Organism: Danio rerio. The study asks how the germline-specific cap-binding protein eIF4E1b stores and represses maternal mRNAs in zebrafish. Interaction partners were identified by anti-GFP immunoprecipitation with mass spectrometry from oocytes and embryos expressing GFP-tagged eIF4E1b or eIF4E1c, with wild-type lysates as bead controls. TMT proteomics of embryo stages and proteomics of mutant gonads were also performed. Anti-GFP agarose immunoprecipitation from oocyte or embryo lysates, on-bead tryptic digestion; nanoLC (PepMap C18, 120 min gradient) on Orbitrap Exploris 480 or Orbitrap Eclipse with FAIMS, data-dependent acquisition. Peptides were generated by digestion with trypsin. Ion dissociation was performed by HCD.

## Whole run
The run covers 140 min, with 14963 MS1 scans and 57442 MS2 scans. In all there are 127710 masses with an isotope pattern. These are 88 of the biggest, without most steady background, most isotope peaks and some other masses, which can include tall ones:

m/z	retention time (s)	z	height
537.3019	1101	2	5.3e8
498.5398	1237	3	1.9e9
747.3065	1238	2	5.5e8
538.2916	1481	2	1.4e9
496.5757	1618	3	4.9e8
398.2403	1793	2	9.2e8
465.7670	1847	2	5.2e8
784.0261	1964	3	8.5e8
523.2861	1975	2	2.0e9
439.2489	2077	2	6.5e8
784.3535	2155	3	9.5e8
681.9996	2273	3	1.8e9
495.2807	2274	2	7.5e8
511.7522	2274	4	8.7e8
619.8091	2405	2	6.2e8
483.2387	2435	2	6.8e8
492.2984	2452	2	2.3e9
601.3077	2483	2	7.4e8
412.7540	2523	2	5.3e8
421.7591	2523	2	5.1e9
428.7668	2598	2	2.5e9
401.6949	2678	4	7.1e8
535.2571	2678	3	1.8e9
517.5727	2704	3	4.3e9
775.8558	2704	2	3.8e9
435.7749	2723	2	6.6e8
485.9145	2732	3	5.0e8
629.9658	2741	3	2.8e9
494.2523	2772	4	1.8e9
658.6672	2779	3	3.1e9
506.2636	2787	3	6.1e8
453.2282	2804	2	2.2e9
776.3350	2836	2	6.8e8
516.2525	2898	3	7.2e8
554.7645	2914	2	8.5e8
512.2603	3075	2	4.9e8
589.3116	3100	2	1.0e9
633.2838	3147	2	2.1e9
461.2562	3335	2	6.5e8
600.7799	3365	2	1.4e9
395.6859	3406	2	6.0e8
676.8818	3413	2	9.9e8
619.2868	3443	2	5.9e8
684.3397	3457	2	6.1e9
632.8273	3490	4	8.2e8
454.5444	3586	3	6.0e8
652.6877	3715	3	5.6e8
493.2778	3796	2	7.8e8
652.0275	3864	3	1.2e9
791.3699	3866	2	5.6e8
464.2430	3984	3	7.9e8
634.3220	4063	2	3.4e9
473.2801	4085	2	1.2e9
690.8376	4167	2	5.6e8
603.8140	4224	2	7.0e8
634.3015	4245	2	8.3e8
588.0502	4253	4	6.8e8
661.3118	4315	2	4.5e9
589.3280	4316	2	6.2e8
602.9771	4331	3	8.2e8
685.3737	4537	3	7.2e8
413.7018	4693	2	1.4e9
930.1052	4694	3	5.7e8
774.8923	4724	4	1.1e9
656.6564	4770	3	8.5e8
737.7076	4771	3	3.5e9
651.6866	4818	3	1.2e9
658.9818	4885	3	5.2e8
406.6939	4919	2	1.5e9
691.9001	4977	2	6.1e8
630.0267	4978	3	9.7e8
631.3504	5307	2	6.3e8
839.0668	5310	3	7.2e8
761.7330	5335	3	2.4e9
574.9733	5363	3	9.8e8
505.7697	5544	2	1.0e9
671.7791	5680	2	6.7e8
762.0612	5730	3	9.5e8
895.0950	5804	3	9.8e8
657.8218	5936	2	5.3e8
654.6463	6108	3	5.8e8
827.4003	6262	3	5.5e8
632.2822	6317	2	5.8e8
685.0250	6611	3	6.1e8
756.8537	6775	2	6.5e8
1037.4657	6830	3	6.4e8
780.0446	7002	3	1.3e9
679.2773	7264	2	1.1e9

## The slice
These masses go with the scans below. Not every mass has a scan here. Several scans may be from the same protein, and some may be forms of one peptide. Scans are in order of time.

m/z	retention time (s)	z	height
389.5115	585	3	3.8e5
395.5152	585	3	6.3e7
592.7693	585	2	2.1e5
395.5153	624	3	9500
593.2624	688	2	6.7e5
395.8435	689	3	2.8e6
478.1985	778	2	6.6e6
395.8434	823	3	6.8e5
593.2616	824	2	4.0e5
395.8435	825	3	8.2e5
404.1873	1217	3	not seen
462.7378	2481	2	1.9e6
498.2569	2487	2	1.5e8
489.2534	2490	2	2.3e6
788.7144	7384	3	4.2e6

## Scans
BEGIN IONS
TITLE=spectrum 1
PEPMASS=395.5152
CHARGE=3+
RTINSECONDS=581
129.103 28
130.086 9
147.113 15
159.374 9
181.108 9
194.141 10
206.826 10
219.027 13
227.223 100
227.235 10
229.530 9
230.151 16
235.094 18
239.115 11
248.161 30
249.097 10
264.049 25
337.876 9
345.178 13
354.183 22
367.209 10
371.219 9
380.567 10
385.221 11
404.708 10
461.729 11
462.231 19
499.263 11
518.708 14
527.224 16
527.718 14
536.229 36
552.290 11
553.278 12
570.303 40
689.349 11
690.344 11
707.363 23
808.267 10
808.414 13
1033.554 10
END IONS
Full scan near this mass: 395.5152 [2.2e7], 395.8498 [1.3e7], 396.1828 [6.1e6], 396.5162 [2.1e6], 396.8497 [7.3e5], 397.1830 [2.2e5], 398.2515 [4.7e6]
Peak labels:
147.113 → y_1+
248.161 → y_2+
385.221 → y_3+
499.263 → y_4+
570.303 → y_5+
707.363 → y_6+
354.183 → y_6++
808.414 → y_7+
404.708 → y_7++
461.729 → y_8++
536.229 → y_9++
129.103 → y_1-H2O+
130.086 → y_1-NH3+
230.151 → y_2-H2O+
367.209 → y_3-H2O+
552.290 → y_5-H2O+
553.278 → y_5-NH3+
689.349 → y_6-H2O+
345.178 → y_6-H2O++
527.224 → y_9-H2O++
527.718 → y_9-NH3++
235.094 → a_2+
239.115 → int. TH
264.049 → int. C[+45.9877]N
Rank 1: LC[+45.9877]NTHANHTK
Estimated confidence: very likely, 90%
Source protein: Myosin-11a isoform X1 (myh11a, A0A8M9QFE6)

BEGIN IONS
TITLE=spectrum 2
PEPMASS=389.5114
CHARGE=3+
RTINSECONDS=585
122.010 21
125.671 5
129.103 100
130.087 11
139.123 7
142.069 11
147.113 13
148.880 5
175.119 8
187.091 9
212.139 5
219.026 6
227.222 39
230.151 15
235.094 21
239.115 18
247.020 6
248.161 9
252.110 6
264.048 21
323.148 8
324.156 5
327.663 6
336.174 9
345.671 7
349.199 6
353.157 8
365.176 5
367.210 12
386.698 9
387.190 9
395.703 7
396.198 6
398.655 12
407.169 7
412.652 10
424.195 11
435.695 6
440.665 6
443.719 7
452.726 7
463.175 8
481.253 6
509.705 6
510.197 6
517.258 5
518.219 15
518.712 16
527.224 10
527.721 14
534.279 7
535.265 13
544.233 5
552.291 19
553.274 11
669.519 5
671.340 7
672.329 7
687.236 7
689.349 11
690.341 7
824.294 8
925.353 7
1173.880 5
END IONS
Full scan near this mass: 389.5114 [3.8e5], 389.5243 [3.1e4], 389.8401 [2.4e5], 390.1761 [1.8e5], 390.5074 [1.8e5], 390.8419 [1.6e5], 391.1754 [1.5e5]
Peak labels:
147.113 → y_1+
230.151 → y_2+
367.210 → y_3+
481.253 → y_4+
552.291 → y_5+
689.349 → y_6+
395.703 → y_7++
452.726 → y_8++
527.224 → y_9++
129.103 → y_1-H2O+
130.087 → y_1-NH3+
212.139 → y_2-H2O+
349.199 → y_3-H2O+
534.279 → y_5-H2O+
535.265 → y_5-NH3+
671.340 → y_6-H2O+
672.329 → y_6-NH3+
336.174 → y_6-H2O++
386.698 → y_7-H2O++
387.190 → y_7-NH3++
443.719 → y_8-H2O++
518.219 → y_9-H2O++
518.712 → y_9-NH3++
235.094 → a_2+
323.148 → int. HAN
353.157 → int. NTH
424.195 → int. NTHA
Rank 1: LC[+45.9877]NTHANHT[-18.0106]K
Estimated confidence: toss-up, 40%
Source protein: Myosin-11a isoform X1 (myh11a, A0A8M9QFE6), if the peptide is right

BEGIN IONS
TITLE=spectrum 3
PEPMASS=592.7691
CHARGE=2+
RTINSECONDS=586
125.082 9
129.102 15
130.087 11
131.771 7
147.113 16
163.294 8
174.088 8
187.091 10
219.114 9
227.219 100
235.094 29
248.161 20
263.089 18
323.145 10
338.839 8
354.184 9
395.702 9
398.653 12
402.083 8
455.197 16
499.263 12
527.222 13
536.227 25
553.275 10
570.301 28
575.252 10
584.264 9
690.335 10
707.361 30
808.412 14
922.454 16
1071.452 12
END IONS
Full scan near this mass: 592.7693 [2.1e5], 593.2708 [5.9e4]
Same neutral mass as scan 1, at another charge and at about the same time. Shared peaks include that scan's y_1+, y_2+, y_4+, y_5+, y_6+, y_6++, y_7+ and y_9++.
Peak labels:
147.113 → y_1+
248.161 → y_2+
499.263 → y_4+
570.301 → y_5+
707.361 → y_6+
354.184 → y_6++
808.412 → y_7+
922.454 → y_8+
1071.452 → y_9+
536.227 → y_9++
263.089 → b_2+
129.102 → y_1-H2O+
130.087 → y_1-NH3+
553.275 → y_5-NH3+
690.335 → y_6-NH3+
395.702 → y_7-H2O++
527.222 → y_9-H2O++
235.094 → a_2+
323.145 → int. HAN
Rank 1: LC[+45.9877]NTHANHTK
Estimated confidence: very likely, 90%
Source protein: Myosin-11a isoform X1 (myh11a, A0A8M9QFE6)

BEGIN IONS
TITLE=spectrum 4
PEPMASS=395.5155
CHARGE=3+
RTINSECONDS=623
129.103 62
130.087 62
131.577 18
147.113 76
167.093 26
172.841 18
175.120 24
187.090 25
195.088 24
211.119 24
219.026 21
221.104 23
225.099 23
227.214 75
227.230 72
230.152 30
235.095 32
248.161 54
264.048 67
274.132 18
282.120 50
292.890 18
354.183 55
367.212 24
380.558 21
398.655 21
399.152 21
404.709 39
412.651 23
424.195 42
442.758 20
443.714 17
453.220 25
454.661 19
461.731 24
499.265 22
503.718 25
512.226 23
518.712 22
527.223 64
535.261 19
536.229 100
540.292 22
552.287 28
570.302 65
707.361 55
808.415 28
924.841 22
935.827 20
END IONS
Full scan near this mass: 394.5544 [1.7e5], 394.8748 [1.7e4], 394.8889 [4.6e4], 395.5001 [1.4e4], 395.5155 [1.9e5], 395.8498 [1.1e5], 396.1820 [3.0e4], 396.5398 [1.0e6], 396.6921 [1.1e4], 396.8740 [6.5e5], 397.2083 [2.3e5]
The same precursor as scan 1. Recurring here: scan 1's y_4+, y_5+, y_6+, y_6++, y_7+, y_7++, y_8++ and y_9++.
Peak labels:
147.113 → y_1+
248.161 → y_2+
499.265 → y_4+
570.302 → y_5+
707.361 → y_6+
354.183 → y_6++
808.415 → y_7+
404.709 → y_7++
461.731 → y_8++
536.229 → y_9++
129.103 → y_1-H2O+
130.087 → y_1-NH3+
230.152 → y_2-H2O+
367.212 → y_3-H2O+
552.287 → y_5-H2O+
453.220 → y_8-NH3++
527.223 → y_9-H2O++
235.095 → a_2+
264.048 → int. C[+45.9877]N
424.195 → int. NTHA
Rank 1: LC[+45.9877]NTHANHTK
Estimated confidence: very likely, 90%
Source protein: Myosin-11a isoform X1 (myh11a, A0A8M9QFE6)

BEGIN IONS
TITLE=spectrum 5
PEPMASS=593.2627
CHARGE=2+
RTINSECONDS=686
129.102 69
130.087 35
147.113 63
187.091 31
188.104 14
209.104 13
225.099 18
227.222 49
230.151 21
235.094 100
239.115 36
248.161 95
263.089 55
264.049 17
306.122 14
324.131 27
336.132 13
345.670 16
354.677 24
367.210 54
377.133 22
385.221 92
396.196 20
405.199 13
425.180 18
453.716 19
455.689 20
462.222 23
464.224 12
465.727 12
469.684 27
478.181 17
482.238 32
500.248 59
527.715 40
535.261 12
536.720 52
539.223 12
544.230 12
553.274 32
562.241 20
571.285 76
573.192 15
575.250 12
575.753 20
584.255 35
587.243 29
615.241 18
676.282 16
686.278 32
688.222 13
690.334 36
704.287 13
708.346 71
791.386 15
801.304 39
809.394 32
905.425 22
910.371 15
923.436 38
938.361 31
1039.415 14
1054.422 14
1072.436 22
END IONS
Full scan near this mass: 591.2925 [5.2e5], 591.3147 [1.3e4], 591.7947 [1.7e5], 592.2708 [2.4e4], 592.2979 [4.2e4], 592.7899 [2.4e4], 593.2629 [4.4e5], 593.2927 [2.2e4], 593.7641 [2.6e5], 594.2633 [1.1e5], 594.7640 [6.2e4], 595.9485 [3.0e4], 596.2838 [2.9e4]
Against scan 4, the neutral mass is about 0.99 Da heavier. The peaks in common include scan 4's y_1+ and y_2+. Shifted by that mass, divided by the ion's charge: scan 4's y_4+ to 500.248, y_5+ to 571.285, y_6+ to 708.346, y_6++ to 354.677, y_7+ to 809.394.
Peak labels:
147.113 → y_1+
248.161 → y_2+
385.221 → y_3+
500.248 → y_4+
571.285 → y_5+
708.346 → y_6+
354.677 → y_6++
809.394 → y_7+
405.199 → y_7++
923.436 → y_8+
462.222 → y_8++
1072.436 → y_9+
536.720 → y_9++
263.089 → b_2+
377.133 → b_3+
478.181 → b_4+
615.241 → b_5+
686.278 → b_6+
801.304 → b_7+
938.361 → b_8+
469.684 → b_8++
1039.415 → b_9+
129.102 → y_1-H2O+
130.087 → y_1-NH3+
230.151 → y_2-H2O+
367.210 → y_3-H2O+
482.238 → y_4-H2O+
553.274 → y_5-H2O+
690.334 → y_6-H2O+
345.670 → y_6-H2O++
791.386 → y_7-H2O+
396.196 → y_7-H2O++
905.425 → y_8-H2O+
1054.422 → y_9-H2O+
527.715 → y_9-H2O++
235.094 → a_2+
587.243 → a_5+
910.371 → a_8+
584.255 → precursor-H2O++
209.104 → int. HA
239.115 → int. TH
264.049 → int. C[+45.9877]N
324.131 → int. HAN[+0.9840]
425.180 → int. THAN[+0.9840]
Rank 1: LC[+45.9877]NTHAN[+0.9840]HTK
Estimated confidence: very likely, 90%
Source protein: Myosin-11a isoform X1 (myh11a, A0A8M9QFE6)

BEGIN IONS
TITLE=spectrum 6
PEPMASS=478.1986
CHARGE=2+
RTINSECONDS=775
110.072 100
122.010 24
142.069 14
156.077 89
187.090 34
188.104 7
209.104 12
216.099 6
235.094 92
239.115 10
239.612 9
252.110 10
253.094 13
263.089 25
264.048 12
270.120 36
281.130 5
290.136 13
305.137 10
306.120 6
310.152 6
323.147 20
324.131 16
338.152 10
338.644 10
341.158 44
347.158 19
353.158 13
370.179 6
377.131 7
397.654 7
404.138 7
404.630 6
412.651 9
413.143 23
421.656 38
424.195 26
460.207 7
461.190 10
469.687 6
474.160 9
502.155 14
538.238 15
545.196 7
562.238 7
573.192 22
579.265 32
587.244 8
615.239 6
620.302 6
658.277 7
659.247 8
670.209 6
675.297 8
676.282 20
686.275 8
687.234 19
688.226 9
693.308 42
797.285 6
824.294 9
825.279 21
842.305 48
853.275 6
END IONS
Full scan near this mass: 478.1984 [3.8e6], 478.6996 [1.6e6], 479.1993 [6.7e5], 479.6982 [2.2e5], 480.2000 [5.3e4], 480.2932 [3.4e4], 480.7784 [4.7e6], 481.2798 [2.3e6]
Against scan 3, this peptide measures about 229.14 Da lighter. Shared peaks include scan 3's b_2+. Moved by the same mass, divided by the ion's charge: scan 3's y_4+ to 270.120 (y_2+ here), y_5+ to 341.158 (y_3+ here), y_6++ to 239.612 (y_4++ here), y_7+ to 579.265 (y_5+ here), y_8+ to 693.308 (y_6+ here).
Peak labels:
156.077 → y_1+
270.120 → y_2+
341.158 → y_3+
239.612 → y_4++
579.265 → y_5+
290.136 → y_5++
693.308 → y_6+
347.158 → y_6++
842.305 → y_7+
421.656 → y_7++
263.089 → b_2+
377.131 → b_3+
615.239 → b_5+
686.275 → b_6+
252.110 → y_2-H2O+
253.094 → y_2-NH3+
323.147 → y_3-H2O+
324.131 → y_3-NH3+
460.207 → y_4-H2O+
461.190 → y_4-NH3+
562.238 → y_5-NH3+
281.130 → y_5-H2O++
675.297 → y_6-H2O+
676.282 → y_6-NH3+
338.152 → y_6-H2O++
338.644 → y_6-NH3++
824.294 → y_7-H2O+
825.279 → y_7-NH3+
412.651 → y_7-H2O++
413.143 → y_7-NH3++
235.094 → a_2+
587.244 → a_5+
658.277 → a_6+
469.687 → precursor-NH3++
188.104 → int. NT-CO
209.104 → int. HA
216.099 → int. NT
239.115 → int. TH
264.048 → int. C[+45.9877]N
310.152 → int. THA
353.158 → int. NTH
424.195 → int. NTHA
502.155 → int. C[+45.9877]NTH
110.072 → imm(H)
Rank 1: LC[+45.9877]NTHANH
Estimated confidence: very likely, 90%
Source protein: Myosin-11a isoform X1 (myh11a, A0A8M9QFE6)

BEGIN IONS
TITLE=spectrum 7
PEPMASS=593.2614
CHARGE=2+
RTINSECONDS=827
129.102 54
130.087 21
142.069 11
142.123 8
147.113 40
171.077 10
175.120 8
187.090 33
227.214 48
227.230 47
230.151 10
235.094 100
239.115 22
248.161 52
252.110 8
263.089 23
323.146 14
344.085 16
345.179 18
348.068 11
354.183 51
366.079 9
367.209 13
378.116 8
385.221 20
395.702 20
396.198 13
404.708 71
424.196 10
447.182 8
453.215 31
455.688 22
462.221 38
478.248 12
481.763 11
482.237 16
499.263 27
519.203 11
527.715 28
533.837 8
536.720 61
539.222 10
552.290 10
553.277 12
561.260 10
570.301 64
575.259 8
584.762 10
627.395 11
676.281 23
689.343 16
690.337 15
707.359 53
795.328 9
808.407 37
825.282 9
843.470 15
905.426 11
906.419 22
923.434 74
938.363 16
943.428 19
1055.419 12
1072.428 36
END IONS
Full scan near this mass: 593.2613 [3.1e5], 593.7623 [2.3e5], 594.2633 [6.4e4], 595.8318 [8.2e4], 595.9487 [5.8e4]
The same precursor as scan 5, but 2 min later. A modification may sit on another residue here, which would move the fragments between the two sites. The peaks in common include scan 5's b_8+, y_1+, y_2+, y_3+, y_8+, y_8++, y_9+ and y_9++.
Peak labels:
147.113 → y_1+
248.161 → y_2+
385.221 → y_3+
499.263 → y_4+
570.301 → y_5+
707.359 → y_6+
354.183 → y_6++
808.407 → y_7+
404.708 → y_7++
923.434 → y_8+
462.221 → y_8++
1072.428 → y_9+
536.720 → y_9++
263.089 → b_2+
378.116 → b_3+
938.363 → b_8+
129.102 → y_1-H2O+
130.087 → y_1-NH3+
230.151 → y_2-H2O+
367.209 → y_3-H2O+
482.237 → y_4-NH3+
552.290 → y_5-H2O+
553.277 → y_5-NH3+
689.343 → y_6-H2O+
690.337 → y_6-NH3+
345.179 → y_6-H2O++
395.702 → y_7-H2O++
396.198 → y_7-NH3++
905.426 → y_8-H2O+
453.215 → y_8-H2O++
527.715 → y_9-H2O++
235.094 → a_2+
239.115 → int. TH
252.110 → int. NH
323.146 → int. HAN
348.068 → int. C[+45.9877]N[+0.9840]T-H2O
366.079 → int. C[+45.9877]N[+0.9840]T
424.196 → int. THAN
Rank 1: LC[+45.9877]N[+0.9840]THANHTK
Estimated confidence: very likely, 90%
Source protein: Myosin-11a isoform X1 (myh11a, A0A8M9QFE6)

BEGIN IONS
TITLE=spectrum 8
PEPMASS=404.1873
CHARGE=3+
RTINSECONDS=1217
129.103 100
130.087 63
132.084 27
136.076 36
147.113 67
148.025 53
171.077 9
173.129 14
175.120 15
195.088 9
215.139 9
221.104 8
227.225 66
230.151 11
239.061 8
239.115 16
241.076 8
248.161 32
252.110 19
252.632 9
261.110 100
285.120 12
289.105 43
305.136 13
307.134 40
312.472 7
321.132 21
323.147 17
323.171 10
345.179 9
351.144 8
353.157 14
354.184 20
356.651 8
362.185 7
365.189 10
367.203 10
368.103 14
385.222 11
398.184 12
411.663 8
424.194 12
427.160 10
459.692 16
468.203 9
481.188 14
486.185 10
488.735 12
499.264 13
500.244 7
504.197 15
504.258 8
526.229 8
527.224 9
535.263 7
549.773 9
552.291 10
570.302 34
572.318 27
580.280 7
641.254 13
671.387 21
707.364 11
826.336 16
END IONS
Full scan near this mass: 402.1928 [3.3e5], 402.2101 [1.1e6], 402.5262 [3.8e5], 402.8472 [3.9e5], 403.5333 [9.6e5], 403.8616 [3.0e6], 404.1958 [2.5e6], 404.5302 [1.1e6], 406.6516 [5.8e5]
Peak labels:
147.113 → y_1+
248.161 → y_2+
385.222 → y_3+
499.264 → y_4+
570.302 → y_5+
707.364 → y_6+
354.184 → y_6++
289.105 → b_2+
504.197 → b_4+
641.254 → b_5+
321.132 → b_5++
356.651 → b_6++
826.336 → b_7+
129.103 → y_1-H2O+
130.087 → y_1-NH3+
230.151 → y_2-H2O+
552.291 → y_5-H2O+
345.179 → y_6-H2O++
527.224 → y_9-H2O++
486.185 → b_4-H2O+
261.110 → a_2+
398.184 → precursor-H2O+++
221.104 → int. TH-H2O
239.115 → int. TH
252.110 → int. NH
323.147 → int. HAN
353.157 → int. NTH
424.194 → int. NTHA
Rank 1: [+26.0157]-LC[+45.9877]NTHANHTK
Estimated confidence: toss-up, 40%
Source protein: Myosin-11a isoform X1 (myh11a, A0A8M9QFE6), if the peptide is right

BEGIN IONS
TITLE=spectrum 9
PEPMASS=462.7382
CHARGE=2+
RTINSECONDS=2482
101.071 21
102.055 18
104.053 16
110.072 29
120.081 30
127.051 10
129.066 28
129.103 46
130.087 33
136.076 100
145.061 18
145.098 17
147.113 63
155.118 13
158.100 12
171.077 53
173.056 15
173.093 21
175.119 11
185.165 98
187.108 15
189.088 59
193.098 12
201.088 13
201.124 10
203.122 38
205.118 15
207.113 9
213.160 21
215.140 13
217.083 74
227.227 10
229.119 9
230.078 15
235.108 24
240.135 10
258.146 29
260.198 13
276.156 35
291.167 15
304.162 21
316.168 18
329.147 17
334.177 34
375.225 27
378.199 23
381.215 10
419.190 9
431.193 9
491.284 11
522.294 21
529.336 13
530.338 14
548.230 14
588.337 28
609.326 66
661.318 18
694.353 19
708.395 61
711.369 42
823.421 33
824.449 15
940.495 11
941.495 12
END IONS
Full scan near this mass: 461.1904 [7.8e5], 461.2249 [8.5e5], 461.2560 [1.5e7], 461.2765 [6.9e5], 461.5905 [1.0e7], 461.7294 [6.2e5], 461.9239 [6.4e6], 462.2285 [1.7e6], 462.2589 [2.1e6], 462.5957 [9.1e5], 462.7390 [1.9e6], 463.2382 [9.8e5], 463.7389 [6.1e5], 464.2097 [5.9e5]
Peak labels:
147.113 → y_1+
276.156 → y_2+
375.225 → y_3+
522.294 → y_4+
609.326 → y_5+
708.395 → y_6+
823.421 → y_7+
217.083 → b_2+
129.103 → y_1-H2O+
130.087 → y_1-NH3+
258.146 → y_2-H2O+
189.088 → a_2+
316.168 → int. VSF-H2O
334.177 → int. VSF
102.055 → imm(E)
120.081 → imm(F)
Rank 1: TDVSFVEK
Estimated confidence: near certain, 99%
Source protein: Myosin-11a isoform X1 (myh11a, A0A8M9QFE6)

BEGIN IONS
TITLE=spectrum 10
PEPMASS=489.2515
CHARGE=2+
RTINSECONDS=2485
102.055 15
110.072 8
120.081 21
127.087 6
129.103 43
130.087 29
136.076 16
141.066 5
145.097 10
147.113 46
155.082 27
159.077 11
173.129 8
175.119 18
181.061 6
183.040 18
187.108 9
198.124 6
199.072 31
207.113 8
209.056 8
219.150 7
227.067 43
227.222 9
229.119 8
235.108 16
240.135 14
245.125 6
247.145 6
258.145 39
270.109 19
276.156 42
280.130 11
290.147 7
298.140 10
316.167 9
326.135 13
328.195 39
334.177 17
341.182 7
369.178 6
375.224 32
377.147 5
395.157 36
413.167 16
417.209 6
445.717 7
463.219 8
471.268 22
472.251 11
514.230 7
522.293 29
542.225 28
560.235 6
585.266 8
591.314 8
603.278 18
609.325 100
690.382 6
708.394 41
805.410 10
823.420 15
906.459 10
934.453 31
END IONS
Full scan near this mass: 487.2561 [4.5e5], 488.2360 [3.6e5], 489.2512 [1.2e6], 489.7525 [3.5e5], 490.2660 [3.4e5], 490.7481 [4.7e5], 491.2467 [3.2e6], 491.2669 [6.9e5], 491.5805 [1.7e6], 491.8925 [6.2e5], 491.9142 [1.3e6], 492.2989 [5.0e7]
Against scan 9, this peptide measures about 53.03 Da heavier. The peaks in common include that scan's y_1+, y_2+, y_3+, y_4+, y_5+, y_6+ and y_7+. Moved by the same mass: scan 9's b_2+ to 270.109 (b_3+ here).
Peak labels:
147.113 → y_1+
276.156 → y_2+
375.224 → y_3+
522.293 → y_4+
609.325 → y_5+
708.394 → y_6+
823.420 → y_7+
906.459 → y_8+
155.082 → b_2+
270.109 → b_3+
369.178 → b_4+
603.278 → b_6+
129.103 → y_1-H2O+
130.087 → y_1-NH3+
258.145 → y_2-H2O+
591.314 → y_5-H2O+
690.382 → y_6-H2O+
805.410 → y_7-H2O+
585.266 → b_6-H2O+
127.087 → a_2+
341.182 → a_4+
181.061 → int. T[-18.0106]D-H2O
187.108 → int. VS
199.072 → int. T[-18.0106]D
207.113 → int. SF-CO
219.150 → int. FV-CO
229.119 → int. VE
235.108 → int. SF
247.145 → int. FV
280.130 → int. T[-18.0106]DV-H2O
298.140 → int. T[-18.0106]DV
316.167 → int. VSF-H2O
334.177 → int. VSF
463.219 → int. SFVE
102.055 → imm(E)
120.081 → imm(F)
Rank 1: AT[-18.0106]DVSFVEK
Estimated confidence: very likely, 90%
Source protein: Myosin-11a isoform X1 (myh11a, A0A8M9QFE6)

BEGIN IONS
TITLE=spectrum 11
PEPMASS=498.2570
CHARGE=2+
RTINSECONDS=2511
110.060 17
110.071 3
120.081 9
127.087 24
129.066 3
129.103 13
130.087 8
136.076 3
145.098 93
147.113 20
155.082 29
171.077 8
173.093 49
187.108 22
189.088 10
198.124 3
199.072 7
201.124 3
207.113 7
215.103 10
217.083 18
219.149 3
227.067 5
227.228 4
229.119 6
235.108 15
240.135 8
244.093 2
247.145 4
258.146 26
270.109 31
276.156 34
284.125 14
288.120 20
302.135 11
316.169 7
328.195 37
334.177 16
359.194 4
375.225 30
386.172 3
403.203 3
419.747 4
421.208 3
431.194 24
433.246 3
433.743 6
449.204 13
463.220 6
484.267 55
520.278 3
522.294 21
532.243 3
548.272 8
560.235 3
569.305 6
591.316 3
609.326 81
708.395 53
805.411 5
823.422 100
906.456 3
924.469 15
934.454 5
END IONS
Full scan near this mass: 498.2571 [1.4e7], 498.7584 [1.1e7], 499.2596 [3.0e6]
Compared with scan 10, this peptide measures about 18.01 Da heavier. The peaks in common include that scan's y_1+, y_2+, y_3+, y_4+, y_5+, y_6+ and y_7+. Shifted by that mass: scan 10's b_2+ to 173.093, b_3+ to 288.120, y_8+ to 924.469.
Peak labels:
147.113 → y_1+
276.156 → y_2+
375.225 → y_3+
522.294 → y_4+
609.326 → y_5+
708.395 → y_6+
823.422 → y_7+
924.469 → y_8+
173.093 → b_2+
288.120 → b_3+
129.103 → y_1-H2O+
130.087 → y_1-NH3+
258.146 → y_2-H2O+
591.316 → y_5-H2O+
805.411 → y_7-H2O+
906.456 → y_8-H2O+
155.082 → b_2-H2O+
270.109 → b_3-H2O+
145.098 → a_2+
187.108 → int. VS
189.088 → int. TD-CO
199.072 → int. TD-H2O
201.124 → int. VE-CO
207.113 → int. SF-CO
215.103 → int. DV
217.083 → int. TD
219.149 → int. FV-CO
229.119 → int. VE
235.108 → int. SF
247.145 → int. FV
284.125 → int. DVS-H2O
302.135 → int. DVS
316.169 → int. VSF-H2O
334.177 → int. VSF
433.246 → int. VSFV
449.204 → int. DVSF
463.220 → int. SFVE
120.081 → imm(F)
Rank 1: ATDVSFVEK
Estimated confidence: near certain, 99%
Source protein: Myosin-11a isoform X1 (myh11a, A0A8M9QFE6)

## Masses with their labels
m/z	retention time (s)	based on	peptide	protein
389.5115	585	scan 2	LC[+45.9877]NTHANHT[-18.0106]K (only a guess)	myh11a, if the peptide is right
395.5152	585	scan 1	LC[+45.9877]NTHANHTK	myh11a
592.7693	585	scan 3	LC[+45.9877]NTHANHTK	myh11a
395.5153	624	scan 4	LC[+45.9877]NTHANHTK	myh11a
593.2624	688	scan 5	LC[+45.9877]NTHAN[+0.9840]HTK	myh11a
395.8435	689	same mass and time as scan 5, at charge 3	LC[+45.9877]NTHAN[+0.9840]HTK	myh11a
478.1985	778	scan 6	LC[+45.9877]NTHANH	myh11a
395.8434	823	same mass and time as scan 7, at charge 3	LC[+45.9877]N[+0.9840]THANHTK	myh11a
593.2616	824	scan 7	LC[+45.9877]N[+0.9840]THANHTK	myh11a
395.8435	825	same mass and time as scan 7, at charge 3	LC[+45.9877]N[+0.9840]THANHTK	myh11a
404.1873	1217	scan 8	[+26.0157]-LC[+45.9877]NTHANHTK (only a guess)	myh11a, if the peptide is right
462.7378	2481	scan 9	TDVSFVEK	myh11a
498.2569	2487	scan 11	ATDVSFVEK	myh11a
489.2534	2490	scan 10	AT[-18.0106]DVSFVEK	myh11a
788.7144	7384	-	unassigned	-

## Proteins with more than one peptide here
- Scans 1, 3, 4, 5, 6, 7, 9, 10 and 11: 4 peptides of Myosin-11a isoform X1 (myh11a, A0A8M9QFE6). These scans cover residues 551-569 of its 1983 residues. Scans 2 and 8 may belong here too.